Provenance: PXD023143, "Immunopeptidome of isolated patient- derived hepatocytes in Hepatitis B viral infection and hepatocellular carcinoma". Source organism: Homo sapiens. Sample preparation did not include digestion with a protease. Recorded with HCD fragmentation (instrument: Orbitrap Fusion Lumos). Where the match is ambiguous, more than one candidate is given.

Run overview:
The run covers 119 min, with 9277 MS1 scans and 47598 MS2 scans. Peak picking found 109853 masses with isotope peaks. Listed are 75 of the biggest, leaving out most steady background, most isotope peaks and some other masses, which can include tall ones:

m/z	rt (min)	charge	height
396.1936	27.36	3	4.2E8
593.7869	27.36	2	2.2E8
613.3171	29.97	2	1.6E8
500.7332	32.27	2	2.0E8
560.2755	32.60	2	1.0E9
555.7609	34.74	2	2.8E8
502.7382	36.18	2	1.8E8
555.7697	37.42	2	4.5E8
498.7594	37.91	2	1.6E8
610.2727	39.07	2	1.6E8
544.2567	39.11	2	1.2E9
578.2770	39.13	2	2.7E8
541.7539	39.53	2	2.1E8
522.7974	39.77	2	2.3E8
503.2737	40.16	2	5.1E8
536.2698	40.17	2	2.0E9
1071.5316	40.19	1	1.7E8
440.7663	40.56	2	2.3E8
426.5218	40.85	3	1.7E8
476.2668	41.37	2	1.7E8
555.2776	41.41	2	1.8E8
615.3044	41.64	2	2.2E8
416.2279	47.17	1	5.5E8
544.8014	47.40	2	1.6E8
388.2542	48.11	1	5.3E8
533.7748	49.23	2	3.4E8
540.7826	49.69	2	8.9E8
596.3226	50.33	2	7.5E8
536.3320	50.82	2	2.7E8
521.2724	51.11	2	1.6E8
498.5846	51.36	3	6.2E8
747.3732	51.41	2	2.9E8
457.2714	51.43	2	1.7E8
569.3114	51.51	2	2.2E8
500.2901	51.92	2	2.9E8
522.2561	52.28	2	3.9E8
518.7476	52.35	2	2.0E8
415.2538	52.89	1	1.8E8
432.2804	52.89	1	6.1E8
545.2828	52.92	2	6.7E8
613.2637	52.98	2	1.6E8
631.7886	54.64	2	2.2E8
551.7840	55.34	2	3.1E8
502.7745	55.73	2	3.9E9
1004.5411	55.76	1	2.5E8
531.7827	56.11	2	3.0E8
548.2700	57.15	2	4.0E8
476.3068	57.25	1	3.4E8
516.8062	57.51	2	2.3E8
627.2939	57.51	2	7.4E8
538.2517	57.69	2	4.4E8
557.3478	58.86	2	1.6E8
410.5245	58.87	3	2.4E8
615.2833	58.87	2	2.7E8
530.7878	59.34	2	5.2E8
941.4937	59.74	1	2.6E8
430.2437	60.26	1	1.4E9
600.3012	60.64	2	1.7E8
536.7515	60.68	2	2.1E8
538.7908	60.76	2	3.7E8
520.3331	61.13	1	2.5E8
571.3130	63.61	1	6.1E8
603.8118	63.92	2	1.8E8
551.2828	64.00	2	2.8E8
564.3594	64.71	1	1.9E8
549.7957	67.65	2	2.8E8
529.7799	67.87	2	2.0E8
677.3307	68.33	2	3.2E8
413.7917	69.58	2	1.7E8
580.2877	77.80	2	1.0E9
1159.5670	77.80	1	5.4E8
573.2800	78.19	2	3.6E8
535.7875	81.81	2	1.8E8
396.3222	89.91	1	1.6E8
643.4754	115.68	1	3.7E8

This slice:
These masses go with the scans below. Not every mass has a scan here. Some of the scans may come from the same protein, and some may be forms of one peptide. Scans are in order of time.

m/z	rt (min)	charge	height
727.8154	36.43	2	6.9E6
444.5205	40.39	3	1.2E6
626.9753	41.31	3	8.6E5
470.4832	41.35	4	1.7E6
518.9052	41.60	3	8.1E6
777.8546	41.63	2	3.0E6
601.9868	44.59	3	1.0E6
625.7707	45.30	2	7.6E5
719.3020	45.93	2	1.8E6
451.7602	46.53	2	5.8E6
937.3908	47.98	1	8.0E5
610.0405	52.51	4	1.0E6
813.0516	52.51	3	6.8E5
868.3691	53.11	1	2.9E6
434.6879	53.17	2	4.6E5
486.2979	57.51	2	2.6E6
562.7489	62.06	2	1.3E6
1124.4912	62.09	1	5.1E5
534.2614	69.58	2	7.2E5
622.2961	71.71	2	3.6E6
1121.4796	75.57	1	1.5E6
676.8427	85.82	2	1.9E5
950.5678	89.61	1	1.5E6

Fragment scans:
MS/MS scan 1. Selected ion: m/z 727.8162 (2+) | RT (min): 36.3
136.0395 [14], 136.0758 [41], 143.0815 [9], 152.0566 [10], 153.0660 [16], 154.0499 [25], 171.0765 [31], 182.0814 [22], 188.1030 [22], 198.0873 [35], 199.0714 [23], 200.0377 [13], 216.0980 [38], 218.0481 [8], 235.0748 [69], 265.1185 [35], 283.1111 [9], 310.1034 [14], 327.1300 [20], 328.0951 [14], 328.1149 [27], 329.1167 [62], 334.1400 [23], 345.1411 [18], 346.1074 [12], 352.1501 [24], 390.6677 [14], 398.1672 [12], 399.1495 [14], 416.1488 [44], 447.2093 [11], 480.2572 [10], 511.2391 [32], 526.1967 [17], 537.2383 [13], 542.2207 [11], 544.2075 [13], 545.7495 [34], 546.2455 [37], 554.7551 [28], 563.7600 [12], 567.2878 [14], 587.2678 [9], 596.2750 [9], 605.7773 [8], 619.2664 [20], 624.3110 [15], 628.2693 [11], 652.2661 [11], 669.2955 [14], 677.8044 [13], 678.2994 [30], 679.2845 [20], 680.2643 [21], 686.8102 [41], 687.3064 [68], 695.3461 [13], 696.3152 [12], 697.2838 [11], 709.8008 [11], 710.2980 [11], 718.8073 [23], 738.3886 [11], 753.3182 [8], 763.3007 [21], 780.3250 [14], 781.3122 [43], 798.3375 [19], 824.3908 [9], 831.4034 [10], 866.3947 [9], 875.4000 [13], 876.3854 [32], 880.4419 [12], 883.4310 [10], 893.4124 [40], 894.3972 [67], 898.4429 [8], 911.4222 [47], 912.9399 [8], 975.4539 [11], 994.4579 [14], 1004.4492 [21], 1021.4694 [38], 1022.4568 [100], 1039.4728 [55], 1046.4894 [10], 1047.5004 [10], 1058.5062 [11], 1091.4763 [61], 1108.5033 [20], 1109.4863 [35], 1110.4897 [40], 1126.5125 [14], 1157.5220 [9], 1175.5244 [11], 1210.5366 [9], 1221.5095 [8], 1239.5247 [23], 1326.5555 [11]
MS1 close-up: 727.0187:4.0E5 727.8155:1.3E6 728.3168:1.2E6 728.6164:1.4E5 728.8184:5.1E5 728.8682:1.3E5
Best match: QSEAGSHTLQSM(+15.99)Y
Estimated probability: 0.99
Protein: HLA class I histocompatibility antigen, B alpha chain (HLA-B, P01889)
Labelled peaks:
| m/z | ion |
|---|---|
| 182.0814 | y1 |
| 329.1167 | y2 |
| 416.1488 | y3 |
| 544.2075 | y4 |
| 1110.4897 | y10 |
| 1239.5247 | y11 |
| 1326.5555 | y12 |
| 216.0980 | b2 |
| 345.1411 | b3 |
| 697.2838 | b7 |
| 798.3375 | b8 |
| 911.4222 | b9 |
| 1039.4728 | b10 |
| 1126.5125 | b11 |
| 563.7600 | b11^2 |
| 265.1185 | y2-64 |
| 352.1501 | y3-64 |
| 526.1967 | y4-18 |
| 831.4034 | y7-64 |
| 975.4539 | y9-64 |
| 1046.4894 | y10-64 |
| 198.0873 | b2-18 |
| 199.0714 | b2-17 |
| 327.1300 | b3-18 |
| 328.1149 | b3-17 |
| 398.1672 | b4-18 |
| 399.1495 | b4-17 |
| 542.2207 | b6-18 |
| 679.2845 | b7-18 |
| 680.2643 | b7-17 |
| 780.3250 | b8-18 |
| 781.3122 | b8-17 |
| 390.6677 | b8-18^2 |
| 893.4124 | b9-18 |
| 894.3972 | b9-17 |
| 447.2093 | b9-18^2 |
| 1021.4694 | b10-18 |
| 1022.4568 | b10-17 |
| 511.2391 | b10-18^2 |
| 1108.5033 | b11-18 |
| 1109.4863 | b11-17 |
| 554.7551 | b11-18^2 |
| 628.2693 | b12-18^2 |
| 188.1030 | a2 |
| 669.2955 | a7 |
| 883.4310 | a9 |
| 718.8073 | parent-18^2 |
| 235.0748 | int(SM(+15.99)) |
| 480.2572 | int(HTLQ) |
| 136.0758 | imm(Y) |
| 1047.5004 | y10-64 M+1 |

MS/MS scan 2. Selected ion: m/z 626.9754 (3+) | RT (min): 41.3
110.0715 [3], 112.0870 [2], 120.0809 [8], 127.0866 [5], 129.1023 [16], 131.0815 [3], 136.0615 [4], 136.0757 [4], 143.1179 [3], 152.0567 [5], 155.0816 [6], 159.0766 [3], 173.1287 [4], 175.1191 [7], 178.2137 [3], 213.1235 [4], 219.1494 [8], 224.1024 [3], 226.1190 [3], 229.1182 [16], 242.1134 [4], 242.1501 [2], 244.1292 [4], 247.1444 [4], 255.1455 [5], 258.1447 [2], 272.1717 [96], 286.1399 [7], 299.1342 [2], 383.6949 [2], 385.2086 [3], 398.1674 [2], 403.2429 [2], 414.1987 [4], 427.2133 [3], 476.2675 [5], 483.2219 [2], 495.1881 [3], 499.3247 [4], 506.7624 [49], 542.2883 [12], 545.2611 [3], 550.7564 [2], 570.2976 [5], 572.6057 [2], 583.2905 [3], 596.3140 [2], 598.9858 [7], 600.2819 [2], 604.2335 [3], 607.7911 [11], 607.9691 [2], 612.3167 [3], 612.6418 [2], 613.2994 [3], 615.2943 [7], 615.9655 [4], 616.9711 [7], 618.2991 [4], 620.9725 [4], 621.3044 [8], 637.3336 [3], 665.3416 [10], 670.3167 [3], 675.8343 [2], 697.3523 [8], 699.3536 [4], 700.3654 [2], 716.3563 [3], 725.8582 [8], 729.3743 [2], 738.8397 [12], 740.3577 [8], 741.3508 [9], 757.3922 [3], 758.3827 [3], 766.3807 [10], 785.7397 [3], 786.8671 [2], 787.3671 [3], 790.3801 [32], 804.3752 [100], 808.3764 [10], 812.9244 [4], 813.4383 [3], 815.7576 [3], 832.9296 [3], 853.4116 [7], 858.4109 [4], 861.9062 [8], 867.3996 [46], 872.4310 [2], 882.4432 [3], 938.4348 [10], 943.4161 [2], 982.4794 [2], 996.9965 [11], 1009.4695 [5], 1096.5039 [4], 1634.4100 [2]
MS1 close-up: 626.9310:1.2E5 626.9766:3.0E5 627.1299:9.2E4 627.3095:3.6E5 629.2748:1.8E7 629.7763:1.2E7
Best match: FVRFDSDAASPREEPR
Estimated probability: 0.99
Protein: HLA class I histocompatibility antigen, B alpha chain (HLA-B, P01889)
Labelled peaks:
| m/z | ion |
|---|---|
| 175.1191 | y1 |
| 272.1717 | y2 |
| 506.7624 | y9^2 |
| 607.7911 | y11^2 |
| 738.8397 | y13^2 |
| 247.1444 | b2 |
| 403.2429 | b3 |
| 665.3416 | b5 |
| 867.3996 | b7 |
| 938.4348 | b8 |
| 1009.4695 | b9 |
| 1096.5039 | b10 |
| 804.3752 | b14^2 |
| 255.1455 | y2-17 |
| 766.3807 | y6-17 |
| 383.6949 | y6-17^2 |
| 853.4116 | y7-17 |
| 427.2133 | y7-17^2 |
| 808.3764 | y14-17^2 |
| 219.1494 | a2 |
| 620.9725 | parent-18^3 |
| 621.3044 | parent-17^3 |
| 131.0815 | int(AS-28) |
| 159.0766 | int(AS) |
| 112.0870 | imm(R-17) |
| 120.0809 | imm(F) |

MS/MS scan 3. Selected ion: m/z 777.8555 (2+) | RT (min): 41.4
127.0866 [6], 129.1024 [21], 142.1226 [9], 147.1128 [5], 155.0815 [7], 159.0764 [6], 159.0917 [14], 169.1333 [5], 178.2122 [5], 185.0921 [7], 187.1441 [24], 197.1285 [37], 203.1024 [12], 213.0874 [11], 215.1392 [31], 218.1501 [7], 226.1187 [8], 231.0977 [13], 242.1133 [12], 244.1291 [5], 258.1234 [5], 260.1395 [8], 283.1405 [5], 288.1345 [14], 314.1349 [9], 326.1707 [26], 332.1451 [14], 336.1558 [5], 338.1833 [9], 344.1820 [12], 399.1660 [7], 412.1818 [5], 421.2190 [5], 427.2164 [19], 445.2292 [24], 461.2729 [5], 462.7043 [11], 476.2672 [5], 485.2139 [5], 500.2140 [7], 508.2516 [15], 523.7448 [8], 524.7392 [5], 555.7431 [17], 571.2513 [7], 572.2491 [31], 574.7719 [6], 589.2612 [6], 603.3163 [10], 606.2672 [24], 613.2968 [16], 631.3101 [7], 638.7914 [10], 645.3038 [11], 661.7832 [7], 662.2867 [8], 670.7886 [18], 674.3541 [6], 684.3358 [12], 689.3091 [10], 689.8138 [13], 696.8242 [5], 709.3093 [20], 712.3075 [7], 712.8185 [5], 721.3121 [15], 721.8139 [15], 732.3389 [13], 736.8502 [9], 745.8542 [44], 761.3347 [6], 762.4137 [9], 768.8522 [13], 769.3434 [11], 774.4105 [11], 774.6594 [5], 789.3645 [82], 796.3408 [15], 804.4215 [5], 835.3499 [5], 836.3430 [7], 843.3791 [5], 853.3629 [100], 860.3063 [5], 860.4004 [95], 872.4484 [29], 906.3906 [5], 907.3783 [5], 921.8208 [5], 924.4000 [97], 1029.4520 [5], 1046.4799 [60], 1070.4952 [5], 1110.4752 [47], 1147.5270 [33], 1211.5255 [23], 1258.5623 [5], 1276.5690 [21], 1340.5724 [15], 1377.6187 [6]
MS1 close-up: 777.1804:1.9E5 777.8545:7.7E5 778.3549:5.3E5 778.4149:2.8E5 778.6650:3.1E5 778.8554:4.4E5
Best match: LTETWAGSHSM(+15.99)RY
Estimated probability: 0.99
Protein: HLA class I histocompatibility antigen, B alpha chain (HLA-B, P01889) (or a close relative)
Labelled peaks:
| m/z | ion |
|---|---|
| 338.1833 | y2 |
| 485.2139 | y3 |
| 572.2491 | y4 |
| 709.3093 | y5 |
| 796.3408 | y6 |
| 853.3629 | y7 |
| 924.4000 | y8 |
| 462.7043 | y8^2 |
| 1110.4752 | y9 |
| 555.7431 | y9^2 |
| 1211.5255 | y10 |
| 606.2672 | y10^2 |
| 1340.5724 | y11 |
| 670.7886 | y11^2 |
| 721.3121 | y12^2 |
| 215.1392 | b2 |
| 344.1820 | b3 |
| 445.2292 | b4 |
| 631.3101 | b5 |
| 1070.4952 | b10 |
| 421.2190 | y3-64 |
| 508.2516 | y4-64 |
| 732.3389 | y6-64 |
| 789.3645 | y7-64 |
| 835.3499 | y7-18 |
| 836.3430 | y7-17 |
| 860.4004 | y8-64 |
| 906.3906 | y8-18 |
| 907.3783 | y8-17 |
| 1046.4799 | y9-64 |
| 523.7448 | y9-64^2 |
| 1147.5270 | y10-64 |
| 1276.5690 | y11-64 |
| 638.7914 | y11-64^2 |
| 661.7832 | y11-18^2 |
| 1377.6187 | y12-64 |
| 689.3091 | y12-64^2 |
| 712.3075 | y12-18^2 |
| 197.1285 | b2-18 |
| 326.1707 | b3-18 |
| 427.2164 | b4-18 |
| 613.2968 | b5-18 |
| 684.3358 | b6-18 |
| 187.1441 | a2 |
| 603.3163 | a5 |
| 745.8542 | parent-64^2 |
| 768.8522 | parent-18^2 |
| 769.3434 | parent-17^2 |
| 203.1024 | int(TE-28) |
| 213.0874 | int(TE-18) |
| 231.0977 | int(TE) |
| 258.1234 | int(WA) |
| 260.1395 | int(TW-28) |
| 288.1345 | int(TW) |
| 314.1349 | int(TET-18) |
| 332.1451 | int(TET) |
| 159.0917 | imm(W) |
| 662.2867 | y11-18^2 M+1 |
| 689.8138 | y12-64^2 M+1 |
| 721.8139 | y12^2 M+1 |

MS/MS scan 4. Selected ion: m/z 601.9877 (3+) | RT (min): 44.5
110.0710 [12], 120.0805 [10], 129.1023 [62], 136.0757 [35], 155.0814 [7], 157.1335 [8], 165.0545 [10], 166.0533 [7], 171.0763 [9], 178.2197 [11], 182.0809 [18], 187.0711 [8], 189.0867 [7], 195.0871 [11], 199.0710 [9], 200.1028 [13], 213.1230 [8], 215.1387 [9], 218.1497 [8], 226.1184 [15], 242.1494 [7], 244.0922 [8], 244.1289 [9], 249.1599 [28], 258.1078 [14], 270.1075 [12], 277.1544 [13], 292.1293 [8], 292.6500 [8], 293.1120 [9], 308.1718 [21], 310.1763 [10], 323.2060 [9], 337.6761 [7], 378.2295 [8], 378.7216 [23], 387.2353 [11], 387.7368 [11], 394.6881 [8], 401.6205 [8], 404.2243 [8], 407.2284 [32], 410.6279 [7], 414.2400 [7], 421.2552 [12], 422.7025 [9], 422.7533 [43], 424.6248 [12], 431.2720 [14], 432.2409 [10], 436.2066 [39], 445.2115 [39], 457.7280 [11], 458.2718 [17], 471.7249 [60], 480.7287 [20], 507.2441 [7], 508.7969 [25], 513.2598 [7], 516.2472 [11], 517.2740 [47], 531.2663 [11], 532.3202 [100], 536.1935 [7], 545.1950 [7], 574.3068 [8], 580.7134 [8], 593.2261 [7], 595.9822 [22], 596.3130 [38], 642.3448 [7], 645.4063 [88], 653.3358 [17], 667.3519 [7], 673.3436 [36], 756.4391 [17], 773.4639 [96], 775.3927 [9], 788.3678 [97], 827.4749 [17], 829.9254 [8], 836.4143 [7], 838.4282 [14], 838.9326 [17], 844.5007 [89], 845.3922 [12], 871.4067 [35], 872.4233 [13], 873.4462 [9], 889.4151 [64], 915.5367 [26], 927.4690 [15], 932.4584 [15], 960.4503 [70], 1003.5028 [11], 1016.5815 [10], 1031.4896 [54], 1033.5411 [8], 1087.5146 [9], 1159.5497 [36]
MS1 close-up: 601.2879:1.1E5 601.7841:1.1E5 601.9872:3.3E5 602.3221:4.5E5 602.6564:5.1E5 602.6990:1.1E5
Best match: RSWTAADTAAQITQRK
Estimated probability: 0.99
Protein: HLA class I histocompatibility antigen, B alpha chain (HLA-B, P01889) (or a close relative)
Labelled peaks:
| m/z | ion |
|---|---|
| 431.2720 | y3 |
| 532.3202 | y4 |
| 645.4063 | y5 |
| 323.2060 | y5^2 |
| 773.4639 | y6 |
| 387.2353 | y6^2 |
| 844.5007 | y7 |
| 422.7533 | y7^2 |
| 915.5367 | y8 |
| 458.2718 | y8^2 |
| 1016.5815 | y9 |
| 508.7969 | y9^2 |
| 531.2663 | b4 |
| 673.3436 | b6 |
| 788.3678 | b7 |
| 394.6881 | b7^2 |
| 889.4151 | b8 |
| 445.2115 | b8^2 |
| 960.4503 | b9 |
| 480.7287 | b9^2 |
| 1031.4896 | b10 |
| 516.2472 | b10^2 |
| 1159.5497 | b11 |
| 129.1023 | y1-18 |
| 756.4391 | y6-17 |
| 378.2295 | y6-18^2 |
| 378.7216 | y6-17^2 |
| 827.4749 | y7-17 |
| 513.2598 | b4-18 |
| 292.6500 | b5-18^2 |
| 871.4067 | b8-18 |
| 436.2066 | b8-18^2 |
| 471.7249 | b9-18^2 |
| 507.2441 | b10-18^2 |
| 932.4584 | a9 |
| 595.9822 | parent-18^3 |
| 596.3130 | parent-17^3 |
| 187.0711 | int(AD) |
| 200.1028 | int(AQ) |
| 215.1387 | int(IT) |
| 226.1184 | int(TAA-18) |
| 242.1494 | int(QI) |
| 244.1289 | int(TAA) |
| 258.1078 | int(AAD) |

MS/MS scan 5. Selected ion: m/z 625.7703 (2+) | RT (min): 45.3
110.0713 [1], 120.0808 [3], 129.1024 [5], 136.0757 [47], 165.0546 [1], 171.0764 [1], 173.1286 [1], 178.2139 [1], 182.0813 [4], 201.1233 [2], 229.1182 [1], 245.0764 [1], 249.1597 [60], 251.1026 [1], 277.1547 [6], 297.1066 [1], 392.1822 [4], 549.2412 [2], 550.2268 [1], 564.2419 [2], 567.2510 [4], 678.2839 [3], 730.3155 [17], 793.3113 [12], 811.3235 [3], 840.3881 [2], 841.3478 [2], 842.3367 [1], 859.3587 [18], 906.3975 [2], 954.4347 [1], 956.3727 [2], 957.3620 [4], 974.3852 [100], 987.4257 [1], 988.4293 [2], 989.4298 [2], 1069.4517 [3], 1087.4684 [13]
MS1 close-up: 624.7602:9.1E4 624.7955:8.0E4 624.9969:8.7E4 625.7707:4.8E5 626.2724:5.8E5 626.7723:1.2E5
Best match: YIDEYRNDY
Estimated probability: 0.99
Protein: Dual specificity protein kinase CLK1 (CLK1, P49759)
Labelled peaks:
| m/z | ion |
|---|---|
| 182.0813 | y1 |
| 297.1066 | y2 |
| 567.2510 | y4 |
| 730.3155 | y5 |
| 859.3587 | y6 |
| 974.3852 | y7 |
| 1087.4684 | y8 |
| 277.1547 | b2 |
| 392.1822 | b3 |
| 840.3881 | b6 |
| 954.4347 | b7 |
| 1069.4517 | b8 |
| 549.2412 | y4-18 |
| 550.2268 | y4-17 |
| 841.3478 | y6-18 |
| 842.3367 | y6-17 |
| 956.3727 | y7-18 |
| 957.3620 | y7-17 |
| 249.1597 | a2 |
| 201.1233 | int(ID-28) |
| 229.1182 | int(ID) |
| 245.0764 | int(DE) |
| 564.2419 | int(DEYR) |
| 136.0757 | imm(Y) |

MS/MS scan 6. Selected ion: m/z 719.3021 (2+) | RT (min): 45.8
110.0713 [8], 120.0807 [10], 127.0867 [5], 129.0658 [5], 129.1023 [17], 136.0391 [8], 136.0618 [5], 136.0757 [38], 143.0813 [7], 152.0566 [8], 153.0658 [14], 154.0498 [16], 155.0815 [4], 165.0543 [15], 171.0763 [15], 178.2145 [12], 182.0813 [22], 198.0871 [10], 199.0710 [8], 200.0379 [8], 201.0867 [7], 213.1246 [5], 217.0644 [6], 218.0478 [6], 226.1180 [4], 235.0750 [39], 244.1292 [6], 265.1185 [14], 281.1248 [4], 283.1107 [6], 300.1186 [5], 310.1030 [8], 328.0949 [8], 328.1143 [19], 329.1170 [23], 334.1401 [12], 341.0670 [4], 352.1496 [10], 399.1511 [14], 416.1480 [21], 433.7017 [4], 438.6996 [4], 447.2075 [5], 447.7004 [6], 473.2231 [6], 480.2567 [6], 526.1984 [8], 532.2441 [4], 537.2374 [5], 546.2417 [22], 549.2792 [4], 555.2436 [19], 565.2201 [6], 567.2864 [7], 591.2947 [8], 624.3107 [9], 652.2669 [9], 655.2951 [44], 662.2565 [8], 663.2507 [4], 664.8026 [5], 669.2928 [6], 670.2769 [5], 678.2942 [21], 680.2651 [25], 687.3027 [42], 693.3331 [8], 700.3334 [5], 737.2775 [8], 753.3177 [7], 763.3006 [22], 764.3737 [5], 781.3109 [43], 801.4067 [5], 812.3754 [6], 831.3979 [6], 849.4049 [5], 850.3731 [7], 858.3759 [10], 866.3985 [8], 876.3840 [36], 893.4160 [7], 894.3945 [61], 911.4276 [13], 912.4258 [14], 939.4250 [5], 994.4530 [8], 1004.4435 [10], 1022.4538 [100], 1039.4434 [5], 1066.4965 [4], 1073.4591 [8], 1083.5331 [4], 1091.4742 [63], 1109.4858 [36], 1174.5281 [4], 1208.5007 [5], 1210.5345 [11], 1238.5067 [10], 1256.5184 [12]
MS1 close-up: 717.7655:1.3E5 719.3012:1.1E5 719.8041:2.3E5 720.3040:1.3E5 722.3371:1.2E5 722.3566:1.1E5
Relative to scan 1, this peptide measures about 17.03 Da lighter. Shared peaks include scan 1's y1, y2 and y3. Moved by the same mass: that scan's b2 to 199.0710, b3 to 328.1143, b7 to 680.2651, b8 to 781.3109, b9 to 894.3945.
Best match: (-17.03)-QSEAGSHTLQSM(+15.99)Y
Estimated probability: 0.99
Protein: HLA class I histocompatibility antigen, B alpha chain (HLA-B, P01889)
Labelled peaks:
| m/z | ion |
|---|---|
| 182.0813 | y1 |
| 329.1170 | y2 |
| 416.1480 | y3 |
| 1039.4434 | y9 |
| 199.0710 | b2 |
| 328.1143 | b3 |
| 399.1511 | b4 |
| 680.2651 | b7 |
| 781.3109 | b8 |
| 894.3945 | b9 |
| 447.7004 | b9^2 |
| 1022.4538 | b10 |
| 1109.4858 | b11 |
| 555.2436 | b11^2 |
| 1256.5184 | b12 |
| 265.1185 | y2-64 |
| 352.1496 | y3-64 |
| 526.1984 | y4-18 |
| 831.3979 | y7-64 |
| 310.1030 | b3-18 |
| 662.2565 | b7-18 |
| 763.3006 | b8-18 |
| 876.3840 | b9-18 |
| 438.6996 | b9-18^2 |
| 1004.4435 | b10-18 |
| 1091.4742 | b11-18 |
| 546.2417 | b11-18^2 |
| 1238.5067 | b12-18 |
| 171.0763 | a2 |
| 300.1186 | a3 |
| 652.2669 | a7 |
| 753.3177 | a8 |
| 866.3985 | a9 |
| 994.4530 | a10 |
| 687.3027 | parent-64^2 |
| 129.0658 | int(AG) |
| 201.0867 | int(EA) |
| 217.0644 | int(SM(+15.99)-18) |
| 235.0750 | int(SM(+15.99)) |
| 480.2567 | int(HTLQ) |
| 110.0713 | imm(H) |
| 136.0757 | imm(Y) |

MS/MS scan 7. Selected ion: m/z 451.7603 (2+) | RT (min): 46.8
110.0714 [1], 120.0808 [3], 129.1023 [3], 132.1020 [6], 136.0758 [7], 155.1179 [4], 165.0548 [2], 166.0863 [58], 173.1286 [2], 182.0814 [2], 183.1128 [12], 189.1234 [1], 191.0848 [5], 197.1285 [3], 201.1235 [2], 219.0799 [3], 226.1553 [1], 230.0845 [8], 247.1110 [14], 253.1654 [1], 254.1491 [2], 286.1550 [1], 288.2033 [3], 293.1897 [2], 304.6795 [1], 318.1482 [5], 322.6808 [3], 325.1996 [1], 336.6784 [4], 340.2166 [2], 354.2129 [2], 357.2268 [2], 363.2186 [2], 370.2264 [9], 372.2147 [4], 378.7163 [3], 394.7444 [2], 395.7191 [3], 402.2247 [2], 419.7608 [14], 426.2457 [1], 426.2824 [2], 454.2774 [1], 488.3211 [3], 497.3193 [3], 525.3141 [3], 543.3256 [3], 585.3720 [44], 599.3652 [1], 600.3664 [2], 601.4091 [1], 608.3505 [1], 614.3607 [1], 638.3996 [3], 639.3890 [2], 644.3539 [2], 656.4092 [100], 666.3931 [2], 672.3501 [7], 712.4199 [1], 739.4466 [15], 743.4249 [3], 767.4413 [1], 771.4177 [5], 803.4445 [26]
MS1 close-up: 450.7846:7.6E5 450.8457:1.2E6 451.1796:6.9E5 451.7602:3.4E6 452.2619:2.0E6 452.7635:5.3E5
Best match: VM(+15.99)APRTVL
Estimated probability: 0.99
Protein: HLA class I histocompatibility antigen, B alpha chain (HLA-B, P01889)
Labelled peaks:
| m/z | ion |
|---|---|
| 132.1020 | y1 |
| 488.3211 | y4 |
| 585.3720 | y5 |
| 293.1897 | y5^2 |
| 656.4092 | y6 |
| 803.4445 | y7 |
| 402.2247 | y7^2 |
| 247.1110 | b2 |
| 318.1482 | b3 |
| 286.1550 | b5^2 |
| 672.3501 | b6 |
| 336.6784 | b6^2 |
| 771.4177 | b7 |
| 638.3996 | y6-18 |
| 639.3890 | y6-17 |
| 739.4466 | y7-64 |
| 370.2264 | y7-64^2 |
| 183.1128 | b2-64 |
| 254.1491 | b3-64 |
| 608.3505 | b6-64 |
| 644.3539 | a6 |
| 743.4249 | a7 |
| 419.7608 | parent-64^2 |
| 173.1286 | int(TV-28) |
| 191.0848 | int(M(+15.99)A-28) |
| 201.1235 | int(TV) |
| 219.0799 | int(M(+15.99)A) |
| 325.1996 | int(APR) |
| 357.2268 | int(RTV) |
| 426.2457 | int(APRT) |
| 454.2774 | int(PRTV) |

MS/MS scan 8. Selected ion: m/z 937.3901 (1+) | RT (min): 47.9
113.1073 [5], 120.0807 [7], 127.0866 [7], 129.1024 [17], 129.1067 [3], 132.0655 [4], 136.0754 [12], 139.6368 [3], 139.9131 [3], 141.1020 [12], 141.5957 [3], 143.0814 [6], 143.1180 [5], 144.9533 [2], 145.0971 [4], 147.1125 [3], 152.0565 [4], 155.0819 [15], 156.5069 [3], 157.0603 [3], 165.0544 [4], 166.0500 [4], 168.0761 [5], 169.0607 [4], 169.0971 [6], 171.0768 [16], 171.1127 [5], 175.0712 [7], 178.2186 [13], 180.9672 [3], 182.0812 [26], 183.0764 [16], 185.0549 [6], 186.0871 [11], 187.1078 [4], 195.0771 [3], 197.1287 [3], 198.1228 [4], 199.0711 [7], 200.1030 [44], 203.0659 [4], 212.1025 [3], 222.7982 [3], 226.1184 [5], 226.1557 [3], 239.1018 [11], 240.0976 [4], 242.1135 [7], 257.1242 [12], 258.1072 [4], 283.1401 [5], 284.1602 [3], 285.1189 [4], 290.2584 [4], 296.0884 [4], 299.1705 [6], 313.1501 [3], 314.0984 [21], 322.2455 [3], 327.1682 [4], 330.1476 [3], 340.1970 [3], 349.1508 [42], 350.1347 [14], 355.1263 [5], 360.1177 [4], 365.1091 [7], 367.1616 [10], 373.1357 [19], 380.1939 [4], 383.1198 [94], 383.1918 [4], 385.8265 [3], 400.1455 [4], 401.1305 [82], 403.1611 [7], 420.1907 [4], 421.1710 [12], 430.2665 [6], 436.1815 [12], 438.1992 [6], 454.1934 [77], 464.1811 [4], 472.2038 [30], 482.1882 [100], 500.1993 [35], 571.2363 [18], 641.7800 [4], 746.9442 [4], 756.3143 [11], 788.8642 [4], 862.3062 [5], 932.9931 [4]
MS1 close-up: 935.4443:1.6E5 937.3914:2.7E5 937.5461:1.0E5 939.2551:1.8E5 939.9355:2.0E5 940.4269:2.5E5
Best match: (-17.03)-QSDSVAQGY
Estimated probability: 0.99
Protein: Isocitrate dehydrogenase [NADP] cytoplasmic (IDH1, O75874)
Labelled peaks:
| m/z | ion |
|---|---|
| 182.0812 | y1 |
| 239.1018 | y2 |
| 367.1616 | y3 |
| 438.1992 | y4 |
| 199.0711 | b2 |
| 314.0984 | b3 |
| 401.1305 | b4 |
| 500.1993 | b5 |
| 571.2363 | b6 |
| 756.3143 | b8 |
| 349.1508 | y3-18 |
| 420.1907 | y4-18 |
| 421.1710 | y4-17 |
| 383.1198 | b4-18 |
| 482.1882 | b5-18 |
| 171.0768 | a2 |
| 373.1357 | a4 |
| 472.2038 | a5 |
| 143.1180 | int(VA-28) |
| 169.0971 | int(SV-18) |
| 171.1127 | int(VA) |
| 175.0712 | int(SD-28) |
| 185.0549 | int(SD-18) |
| 186.0871 | int(QG) |
| 187.1078 | int(SV) |
| 200.1030 | int(AQ) |
| 203.0659 | int(SD) |
| 257.1242 | int(AQG) |
| 299.1705 | int(VAQ) |
| 136.0754 | imm(Y) |

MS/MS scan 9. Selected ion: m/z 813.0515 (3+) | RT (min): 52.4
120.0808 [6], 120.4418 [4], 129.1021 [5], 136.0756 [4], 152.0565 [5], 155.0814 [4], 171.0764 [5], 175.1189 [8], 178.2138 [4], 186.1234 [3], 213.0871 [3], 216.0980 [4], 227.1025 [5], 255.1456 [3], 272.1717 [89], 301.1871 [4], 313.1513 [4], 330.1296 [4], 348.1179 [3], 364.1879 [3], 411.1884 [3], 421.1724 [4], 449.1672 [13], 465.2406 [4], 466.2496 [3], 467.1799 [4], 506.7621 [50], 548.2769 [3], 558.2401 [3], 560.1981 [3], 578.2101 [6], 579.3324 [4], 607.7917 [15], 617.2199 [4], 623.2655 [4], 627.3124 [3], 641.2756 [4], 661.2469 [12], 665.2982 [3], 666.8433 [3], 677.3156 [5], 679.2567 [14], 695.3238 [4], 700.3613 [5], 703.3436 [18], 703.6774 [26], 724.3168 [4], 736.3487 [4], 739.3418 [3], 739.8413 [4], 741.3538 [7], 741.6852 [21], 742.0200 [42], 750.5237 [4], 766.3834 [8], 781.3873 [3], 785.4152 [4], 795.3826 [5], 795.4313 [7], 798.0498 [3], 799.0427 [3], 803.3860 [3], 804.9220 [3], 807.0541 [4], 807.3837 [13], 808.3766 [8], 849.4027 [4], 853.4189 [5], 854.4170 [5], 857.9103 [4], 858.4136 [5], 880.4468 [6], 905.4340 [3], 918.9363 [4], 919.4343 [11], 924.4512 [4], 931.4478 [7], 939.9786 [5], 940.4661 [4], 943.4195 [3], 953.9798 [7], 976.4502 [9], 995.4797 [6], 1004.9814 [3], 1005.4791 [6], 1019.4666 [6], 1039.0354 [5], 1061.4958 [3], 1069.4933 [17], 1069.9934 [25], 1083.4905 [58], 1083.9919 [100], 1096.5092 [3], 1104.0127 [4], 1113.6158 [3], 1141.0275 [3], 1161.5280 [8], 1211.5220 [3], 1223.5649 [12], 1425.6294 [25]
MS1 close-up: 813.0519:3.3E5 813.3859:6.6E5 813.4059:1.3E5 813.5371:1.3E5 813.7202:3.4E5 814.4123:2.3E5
Relative to scan 2, the neutral mass is about 558.23 Da heavier. The peaks in common include that scan's y1, y2, y9^2 and y11^2. Moved by the same mass, divided by the ion's charge: that scan's b5 to 1223.5649 (b10 here), b7 to 1425.6294 (b12 here), b14^2 to 1083.4905 (b19^2 here).
Best match: VDDTQFVRFDSDAASPREEPR
Estimated probability: 0.90
Protein: HLA class I histocompatibility antigen, B alpha chain (HLA-B, P01889)
Labelled peaks:
| m/z | ion |
|---|---|
| 175.1189 | y1 |
| 272.1717 | y2 |
| 506.7621 | y9^2 |
| 607.7917 | y11^2 |
| 703.3436 | y18^3 |
| 741.6852 | y19^3 |
| 330.1296 | b3 |
| 1223.5649 | b10 |
| 1425.6294 | b12 |
| 1083.4905 | b19^2 |
| 255.1456 | y2-17 |
| 766.3834 | y6-17 |
| 853.4189 | y7-17 |
| 924.4512 | y8-17 |
| 808.3766 | y14-17^2 |
| 857.9103 | y15-17^2 |
| 931.4478 | y16-17^2 |
| 807.0541 | parent-18^3 |
| 120.0808 | imm(F) |
| 703.6774 | y18^3 M+1 |
| 742.0200 | y19^3 M+1 |
| 854.4170 | y7-17 M+1 |
| 858.4136 | y15-17^2 M+1 |
| 1083.9919 | b19^2 M+1 |

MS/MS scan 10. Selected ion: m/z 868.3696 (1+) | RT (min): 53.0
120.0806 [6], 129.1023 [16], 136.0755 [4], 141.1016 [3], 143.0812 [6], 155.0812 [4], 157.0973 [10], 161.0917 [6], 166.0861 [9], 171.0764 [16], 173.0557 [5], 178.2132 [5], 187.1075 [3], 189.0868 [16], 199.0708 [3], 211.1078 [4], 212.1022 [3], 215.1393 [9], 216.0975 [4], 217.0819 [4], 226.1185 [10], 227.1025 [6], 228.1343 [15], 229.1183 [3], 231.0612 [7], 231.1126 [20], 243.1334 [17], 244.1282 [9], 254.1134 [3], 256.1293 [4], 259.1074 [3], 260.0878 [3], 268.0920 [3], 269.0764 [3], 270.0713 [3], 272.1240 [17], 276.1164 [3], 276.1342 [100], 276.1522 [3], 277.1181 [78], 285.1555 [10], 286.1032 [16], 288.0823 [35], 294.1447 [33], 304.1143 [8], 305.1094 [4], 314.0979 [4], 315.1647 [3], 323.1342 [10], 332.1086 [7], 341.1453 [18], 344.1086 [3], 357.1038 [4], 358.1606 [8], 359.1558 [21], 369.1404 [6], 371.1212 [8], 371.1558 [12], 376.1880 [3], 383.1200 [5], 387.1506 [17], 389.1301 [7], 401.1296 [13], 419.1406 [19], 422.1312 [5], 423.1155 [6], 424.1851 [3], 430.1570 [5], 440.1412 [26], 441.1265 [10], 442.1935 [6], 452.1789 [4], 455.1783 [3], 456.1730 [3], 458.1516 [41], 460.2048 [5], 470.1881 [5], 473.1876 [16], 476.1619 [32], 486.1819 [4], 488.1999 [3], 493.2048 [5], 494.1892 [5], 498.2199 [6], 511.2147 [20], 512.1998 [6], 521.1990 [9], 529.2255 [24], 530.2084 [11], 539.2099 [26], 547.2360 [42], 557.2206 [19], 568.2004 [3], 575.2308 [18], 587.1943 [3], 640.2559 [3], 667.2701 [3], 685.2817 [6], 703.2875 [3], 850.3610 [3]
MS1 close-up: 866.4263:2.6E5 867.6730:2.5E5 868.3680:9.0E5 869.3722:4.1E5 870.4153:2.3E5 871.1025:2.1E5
Best match: STDDGVQF
Estimated probability: 0.99
Protein: 116 kDa U5 small nuclear ribonucleoprotein component (EFTUD2, Q15029)
Labelled peaks:
| m/z | ion |
|---|---|
| 166.0861 | y1 |
| 294.1447 | y2 |
| 189.0868 | b2 |
| 304.1143 | b3 |
| 419.1406 | b4 |
| 476.1619 | b5 |
| 575.2308 | b6 |
| 703.2875 | b7 |
| 276.1342 | y2-18 |
| 401.1296 | b4-18 |
| 458.1516 | b5-18 |
| 557.2206 | b6-18 |
| 685.2817 | b7-18 |
| 161.0917 | a2 |
| 276.1164 | a3 |
| 547.2360 | a6 |
| 850.3610 | parent-18 |
| 272.1240 | int(DGV) |
| 285.1555 | int(GVQ) |
| 288.0823 | int(DDG) |
| 314.0979 | int(TDD-18) |
| 332.1086 | int(TDD) |
| 387.1506 | int(DDGV) |
| 389.1301 | int(TDDG) |
| 120.0806 | imm(F) |

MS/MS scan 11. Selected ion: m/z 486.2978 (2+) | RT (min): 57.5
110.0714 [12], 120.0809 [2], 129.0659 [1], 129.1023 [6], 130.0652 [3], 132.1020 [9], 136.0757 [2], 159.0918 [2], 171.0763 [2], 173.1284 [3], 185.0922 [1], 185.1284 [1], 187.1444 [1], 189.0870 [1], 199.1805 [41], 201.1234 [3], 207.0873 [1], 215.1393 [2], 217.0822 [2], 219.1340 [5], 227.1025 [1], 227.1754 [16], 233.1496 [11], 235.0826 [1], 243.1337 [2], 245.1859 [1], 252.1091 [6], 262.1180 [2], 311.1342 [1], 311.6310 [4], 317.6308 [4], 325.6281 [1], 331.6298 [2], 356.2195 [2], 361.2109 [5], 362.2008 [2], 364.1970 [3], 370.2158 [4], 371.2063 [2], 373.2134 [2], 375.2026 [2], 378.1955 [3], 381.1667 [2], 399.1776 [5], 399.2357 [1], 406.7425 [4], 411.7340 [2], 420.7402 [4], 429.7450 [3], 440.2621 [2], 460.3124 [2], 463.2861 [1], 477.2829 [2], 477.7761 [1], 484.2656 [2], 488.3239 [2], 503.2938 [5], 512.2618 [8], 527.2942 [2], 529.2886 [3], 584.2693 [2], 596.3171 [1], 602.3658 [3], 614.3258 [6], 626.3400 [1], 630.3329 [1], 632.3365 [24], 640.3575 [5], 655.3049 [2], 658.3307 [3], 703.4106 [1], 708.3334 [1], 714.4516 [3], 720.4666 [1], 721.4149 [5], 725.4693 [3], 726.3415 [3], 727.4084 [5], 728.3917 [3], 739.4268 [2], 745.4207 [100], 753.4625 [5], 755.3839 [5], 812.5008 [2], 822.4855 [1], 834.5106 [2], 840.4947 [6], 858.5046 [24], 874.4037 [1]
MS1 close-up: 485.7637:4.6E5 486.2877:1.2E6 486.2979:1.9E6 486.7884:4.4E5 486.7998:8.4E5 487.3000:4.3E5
Best match: LLIERGASL
Estimated probability: 0.90
Other possibilities: LLLERQSL (0.05)
Protein: Ankyrin repeat domain-containing protein 17 (ANKRD17, O75179)
Labelled peaks, taking the likeliest candidate:
| m/z | ion |
|---|---|
| 132.1020 | y1 |
| 219.1340 | y2 |
| 503.2938 | y5 |
| 632.3365 | y6 |
| 745.4207 | y7 |
| 373.2134 | y7^2 |
| 858.5046 | y8 |
| 227.1754 | b2 |
| 753.4625 | b7 |
| 840.4947 | b8 |
| 201.1234 | y2-18 |
| 614.3258 | y6-18 |
| 727.4084 | y7-18 |
| 728.3917 | y7-17 |
| 822.4855 | b8-18 |
| 199.1805 | a2 |
| 725.4693 | a7 |
| 812.5008 | a8 |
| 129.0659 | int(GA) |
| 215.1393 | int(IE-28) |
| 243.1337 | int(IE) |
| 356.2195 | int(LIE) |
| 399.2357 | int(IER) |

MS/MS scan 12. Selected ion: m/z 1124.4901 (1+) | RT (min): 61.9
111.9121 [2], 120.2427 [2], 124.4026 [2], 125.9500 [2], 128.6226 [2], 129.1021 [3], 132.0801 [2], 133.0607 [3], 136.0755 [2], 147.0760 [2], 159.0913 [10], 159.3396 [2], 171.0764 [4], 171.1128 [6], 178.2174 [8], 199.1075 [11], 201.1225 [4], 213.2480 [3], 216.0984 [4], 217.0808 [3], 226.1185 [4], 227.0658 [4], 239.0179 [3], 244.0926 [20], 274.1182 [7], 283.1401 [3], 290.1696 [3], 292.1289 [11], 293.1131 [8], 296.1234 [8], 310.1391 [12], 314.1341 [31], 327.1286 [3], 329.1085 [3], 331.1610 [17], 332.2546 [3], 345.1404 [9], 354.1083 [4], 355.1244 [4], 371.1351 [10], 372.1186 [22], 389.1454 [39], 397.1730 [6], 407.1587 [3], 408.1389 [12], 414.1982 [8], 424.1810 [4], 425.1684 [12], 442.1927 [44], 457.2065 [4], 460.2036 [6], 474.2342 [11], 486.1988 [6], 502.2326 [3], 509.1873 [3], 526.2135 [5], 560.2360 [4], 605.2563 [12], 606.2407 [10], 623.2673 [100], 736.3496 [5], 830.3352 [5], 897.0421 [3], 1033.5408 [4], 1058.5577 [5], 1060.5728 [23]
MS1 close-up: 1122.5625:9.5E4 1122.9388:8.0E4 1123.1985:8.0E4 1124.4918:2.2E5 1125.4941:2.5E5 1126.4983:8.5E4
Best match: WSDIPTDQY
Estimated probability: 0.99
Protein: Importin-13 (IPO13, O94829)
Labelled peaks:
| m/z | ion |
|---|---|
| 310.1391 | y2 |
| 425.1684 | y3 |
| 526.2135 | y4 |
| 623.2673 | y5 |
| 736.3496 | y6 |
| 274.1182 | b2 |
| 389.1454 | b3 |
| 502.2326 | b4 |
| 292.1289 | y2-18 |
| 407.1587 | y3-18 |
| 509.1873 | y4-17 |
| 605.2563 | y5-18 |
| 606.2407 | y5-17 |
| 474.2342 | a4 |
| 296.1234 | int(PTD-18) |
| 314.1341 | int(PTD) |
| 327.1286 | int(TDQ-18) |
| 345.1404 | int(TDQ) |
| 442.1927 | int(PTDQ) |
| 136.0755 | imm(Y) |
| 159.0913 | imm(W) |

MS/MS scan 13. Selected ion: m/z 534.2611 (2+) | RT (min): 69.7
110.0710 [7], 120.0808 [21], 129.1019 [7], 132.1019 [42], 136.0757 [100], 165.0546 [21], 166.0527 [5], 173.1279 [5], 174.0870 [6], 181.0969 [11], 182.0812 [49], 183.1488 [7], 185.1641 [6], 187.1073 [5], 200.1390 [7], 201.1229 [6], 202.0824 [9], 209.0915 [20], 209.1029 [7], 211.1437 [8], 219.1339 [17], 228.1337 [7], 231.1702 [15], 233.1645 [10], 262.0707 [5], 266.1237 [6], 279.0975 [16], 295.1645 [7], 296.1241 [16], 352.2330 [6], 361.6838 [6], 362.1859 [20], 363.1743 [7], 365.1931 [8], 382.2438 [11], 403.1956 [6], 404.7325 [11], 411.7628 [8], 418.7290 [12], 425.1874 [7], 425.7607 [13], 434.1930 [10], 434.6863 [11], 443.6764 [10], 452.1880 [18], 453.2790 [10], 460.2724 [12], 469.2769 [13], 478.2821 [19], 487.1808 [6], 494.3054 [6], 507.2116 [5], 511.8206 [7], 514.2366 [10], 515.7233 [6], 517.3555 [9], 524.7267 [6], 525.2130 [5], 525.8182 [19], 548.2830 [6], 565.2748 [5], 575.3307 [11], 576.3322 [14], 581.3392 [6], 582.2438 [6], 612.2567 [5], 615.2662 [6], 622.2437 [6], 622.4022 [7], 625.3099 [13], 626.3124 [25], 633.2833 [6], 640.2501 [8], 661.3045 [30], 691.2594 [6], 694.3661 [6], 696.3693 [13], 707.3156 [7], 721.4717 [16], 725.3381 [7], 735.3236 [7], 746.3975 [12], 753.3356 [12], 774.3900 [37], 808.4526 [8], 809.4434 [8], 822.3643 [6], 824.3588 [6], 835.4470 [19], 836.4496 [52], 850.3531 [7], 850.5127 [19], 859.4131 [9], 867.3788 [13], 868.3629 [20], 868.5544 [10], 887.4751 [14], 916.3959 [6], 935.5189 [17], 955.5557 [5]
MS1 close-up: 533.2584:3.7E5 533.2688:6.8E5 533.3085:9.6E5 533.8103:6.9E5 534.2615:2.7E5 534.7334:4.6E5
Best match: (-17.03)-QPYDQAHLL
Estimated probability: 0.99
Protein: Zinc finger protein SNAI1 (SNAI1, O95863)
Labelled peaks:
| m/z | ion |
|---|---|
| 132.1019 | y1 |
| 382.2438 | y3 |
| 453.2790 | y4 |
| 581.3392 | y5 |
| 696.3693 | y6 |
| 209.0915 | b2 |
| 487.1808 | b4 |
| 181.0969 | a2 |
| 110.0710 | imm(H) |
| 136.0757 | imm(Y) |

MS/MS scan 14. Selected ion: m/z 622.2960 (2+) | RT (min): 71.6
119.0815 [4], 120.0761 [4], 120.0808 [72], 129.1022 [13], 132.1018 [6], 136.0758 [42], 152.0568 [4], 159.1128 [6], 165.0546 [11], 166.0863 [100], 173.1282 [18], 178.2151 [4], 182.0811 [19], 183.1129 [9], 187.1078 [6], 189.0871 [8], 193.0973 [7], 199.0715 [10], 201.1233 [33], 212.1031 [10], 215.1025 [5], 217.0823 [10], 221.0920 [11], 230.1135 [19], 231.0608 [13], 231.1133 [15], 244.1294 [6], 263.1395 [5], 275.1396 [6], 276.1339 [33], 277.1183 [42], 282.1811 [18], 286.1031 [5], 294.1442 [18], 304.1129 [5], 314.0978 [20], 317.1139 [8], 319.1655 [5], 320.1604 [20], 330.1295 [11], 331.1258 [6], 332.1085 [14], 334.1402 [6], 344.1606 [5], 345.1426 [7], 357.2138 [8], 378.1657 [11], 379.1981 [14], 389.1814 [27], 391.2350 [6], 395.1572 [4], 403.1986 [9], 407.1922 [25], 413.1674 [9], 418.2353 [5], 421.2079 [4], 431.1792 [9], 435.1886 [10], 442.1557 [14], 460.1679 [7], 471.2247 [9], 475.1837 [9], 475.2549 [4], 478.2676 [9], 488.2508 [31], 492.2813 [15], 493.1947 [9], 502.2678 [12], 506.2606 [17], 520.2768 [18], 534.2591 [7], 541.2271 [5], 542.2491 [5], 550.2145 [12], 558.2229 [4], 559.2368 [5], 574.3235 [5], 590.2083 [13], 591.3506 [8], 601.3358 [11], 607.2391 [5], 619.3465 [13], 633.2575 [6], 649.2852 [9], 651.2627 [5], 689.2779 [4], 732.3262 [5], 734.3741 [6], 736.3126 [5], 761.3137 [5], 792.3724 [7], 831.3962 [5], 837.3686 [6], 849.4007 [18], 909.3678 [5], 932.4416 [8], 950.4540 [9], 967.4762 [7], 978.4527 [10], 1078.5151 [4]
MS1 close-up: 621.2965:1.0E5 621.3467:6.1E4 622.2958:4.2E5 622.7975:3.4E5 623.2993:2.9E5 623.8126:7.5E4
Best match: ISVGYVDDTQF
Estimated probability: 0.99
Protein: HLA class I histocompatibility antigen, B alpha chain (HLA-B, P01889) (or a close relative)
Labelled peaks:
| m/z | ion |
|---|---|
| 166.0863 | y1 |
| 294.1442 | y2 |
| 201.1233 | b2 |
| 357.2138 | b4 |
| 520.2768 | b5 |
| 619.3465 | b6 |
| 734.3741 | b7 |
| 849.4007 | b8 |
| 950.4540 | b9 |
| 1078.5151 | b10 |
| 276.1339 | y2-18 |
| 277.1183 | y2-17 |
| 378.1657 | y3-17 |
| 493.1947 | y4-17 |
| 607.2391 | y5-18 |
| 183.1129 | b2-18 |
| 282.1811 | b3-18 |
| 502.2678 | b5-18 |
| 601.3358 | b6-18 |
| 831.3962 | b8-18 |
| 932.4416 | b9-18 |
| 173.1282 | a2 |
| 492.2813 | a5 |
| 591.3506 | a6 |
| 159.1128 | int(SV-28) |
| 187.1078 | int(SV) |
| 189.0871 | int(DT-28) |
| 193.0973 | int(GY-28) |
| 199.0715 | int(DT-18) |
| 212.1031 | int(TQ-18) |
| 215.1025 | int(VD) |
| 217.0823 | int(DT) |
| 221.0920 | int(GY) |
| 230.1135 | int(TQ) |
| 231.0608 | int(DD) |
| 244.1294 | int(SVG) |
| 263.1395 | int(YV) |
| 314.0978 | int(DDT-18) |
| 320.1604 | int(VGY) |
| 330.1295 | int(VDD) |
| 332.1085 | int(DDT) |
| 345.1426 | int(DTQ) |
| 407.1922 | int(SVGY) |
| 431.1792 | int(VDDT) |
| 435.1886 | int(GYVD) |
| 460.1679 | int(DDTQ) |
| 120.0808 | imm(F) |
| 136.0758 | imm(Y) |

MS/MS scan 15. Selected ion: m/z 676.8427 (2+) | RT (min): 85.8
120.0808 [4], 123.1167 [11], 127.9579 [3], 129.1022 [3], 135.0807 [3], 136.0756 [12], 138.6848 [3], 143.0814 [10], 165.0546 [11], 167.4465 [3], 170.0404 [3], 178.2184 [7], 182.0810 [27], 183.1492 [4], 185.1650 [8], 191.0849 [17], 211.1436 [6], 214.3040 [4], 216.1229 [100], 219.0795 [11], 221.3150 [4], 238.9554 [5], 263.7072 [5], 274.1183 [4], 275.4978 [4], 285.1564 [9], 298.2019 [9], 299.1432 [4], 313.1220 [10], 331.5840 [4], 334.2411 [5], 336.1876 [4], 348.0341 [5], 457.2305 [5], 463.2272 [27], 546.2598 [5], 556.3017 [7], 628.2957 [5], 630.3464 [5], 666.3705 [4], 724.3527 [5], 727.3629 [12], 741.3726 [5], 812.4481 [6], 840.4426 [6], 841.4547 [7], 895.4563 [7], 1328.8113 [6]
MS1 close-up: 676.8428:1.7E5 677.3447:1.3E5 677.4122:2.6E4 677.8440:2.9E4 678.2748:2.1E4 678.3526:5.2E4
Best match: IVDEVNGLISMY
Estimated probability: 0.99
Protein: 116 kDa U5 small nuclear ribonucleoprotein component (EFTUD2, Q15029)
Labelled peaks:
| m/z | ion |
|---|---|
| 182.0810 | y1 |
| 313.1220 | y2 |
| 457.2305 | b4 |
| 556.3017 | b5 |
| 727.3629 | b7 |
| 840.4426 | b8 |
| 185.1650 | a2 |
| 812.4481 | a8 |
| 136.0756 | imm(Y) |

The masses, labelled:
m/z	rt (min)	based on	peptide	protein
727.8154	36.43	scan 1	QSEAGSHTLQSM(+15.99)Y	HLA-B
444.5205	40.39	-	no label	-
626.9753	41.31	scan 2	FVRFDSDAASPREEPR	HLA-B
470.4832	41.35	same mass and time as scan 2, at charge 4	FVRFDSDAASPREEPR	HLA-B
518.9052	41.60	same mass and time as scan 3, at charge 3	LTETWAGSHSM(+15.99)RY	HLA-B (or a close relative)
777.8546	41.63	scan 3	LTETWAGSHSM(+15.99)RY	HLA-B (or a close relative)
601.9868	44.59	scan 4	RSWTAADTAAQITQRK	HLA-B (or a close relative)
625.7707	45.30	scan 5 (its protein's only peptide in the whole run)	YIDEYRNDY	CLK1 (rests on one peptide)
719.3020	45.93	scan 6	(-17.03)-QSEAGSHTLQSM(+15.99)Y	HLA-B
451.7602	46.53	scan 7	VM(+15.99)APRTVL	HLA-B
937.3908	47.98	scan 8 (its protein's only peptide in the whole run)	(-17.03)-QSDSVAQGY	IDH1 (rests on one peptide)
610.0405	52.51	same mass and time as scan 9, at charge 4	VDDTQFVRFDSDAASPREEPR	HLA-B
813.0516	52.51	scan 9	VDDTQFVRFDSDAASPREEPR	HLA-B
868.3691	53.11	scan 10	STDDGVQF	EFTUD2
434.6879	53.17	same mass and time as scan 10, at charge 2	STDDGVQF	EFTUD2
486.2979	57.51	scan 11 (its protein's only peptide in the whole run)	LLIERGASL	ANKRD17 (rests on one peptide)
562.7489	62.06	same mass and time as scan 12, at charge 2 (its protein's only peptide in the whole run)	WSDIPTDQY	IPO13 (rests on one peptide)
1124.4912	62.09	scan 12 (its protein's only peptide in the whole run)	WSDIPTDQY	IPO13 (rests on one peptide)
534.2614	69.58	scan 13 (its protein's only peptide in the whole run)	(-17.03)-QPYDQAHLL	SNAI1 (rests on one peptide)
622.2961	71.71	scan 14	ISVGYVDDTQF	HLA-B (or a close relative)
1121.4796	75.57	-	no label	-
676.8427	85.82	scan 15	IVDEVNGLISMY	EFTUD2
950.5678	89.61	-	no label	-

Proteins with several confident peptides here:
- Scans 1, 2, 3, 4, 6, 7, 9 and 14: 7 peptides of HLA class I histocompatibility antigen, B alpha chain (HLA-B, P01889). These scans cover residues 3-10, 19-31, 47-72, 111-123 and 155-170 of its 362 residues. 3 of the peptides could also come from a close relative.
- Scans 10 and 15: 2 peptides of 116 kDa U5 small nuclear ribonucleoprotein component (EFTUD2, Q15029). These scans cover residues 281-292 and 483-490 of its 972 residues.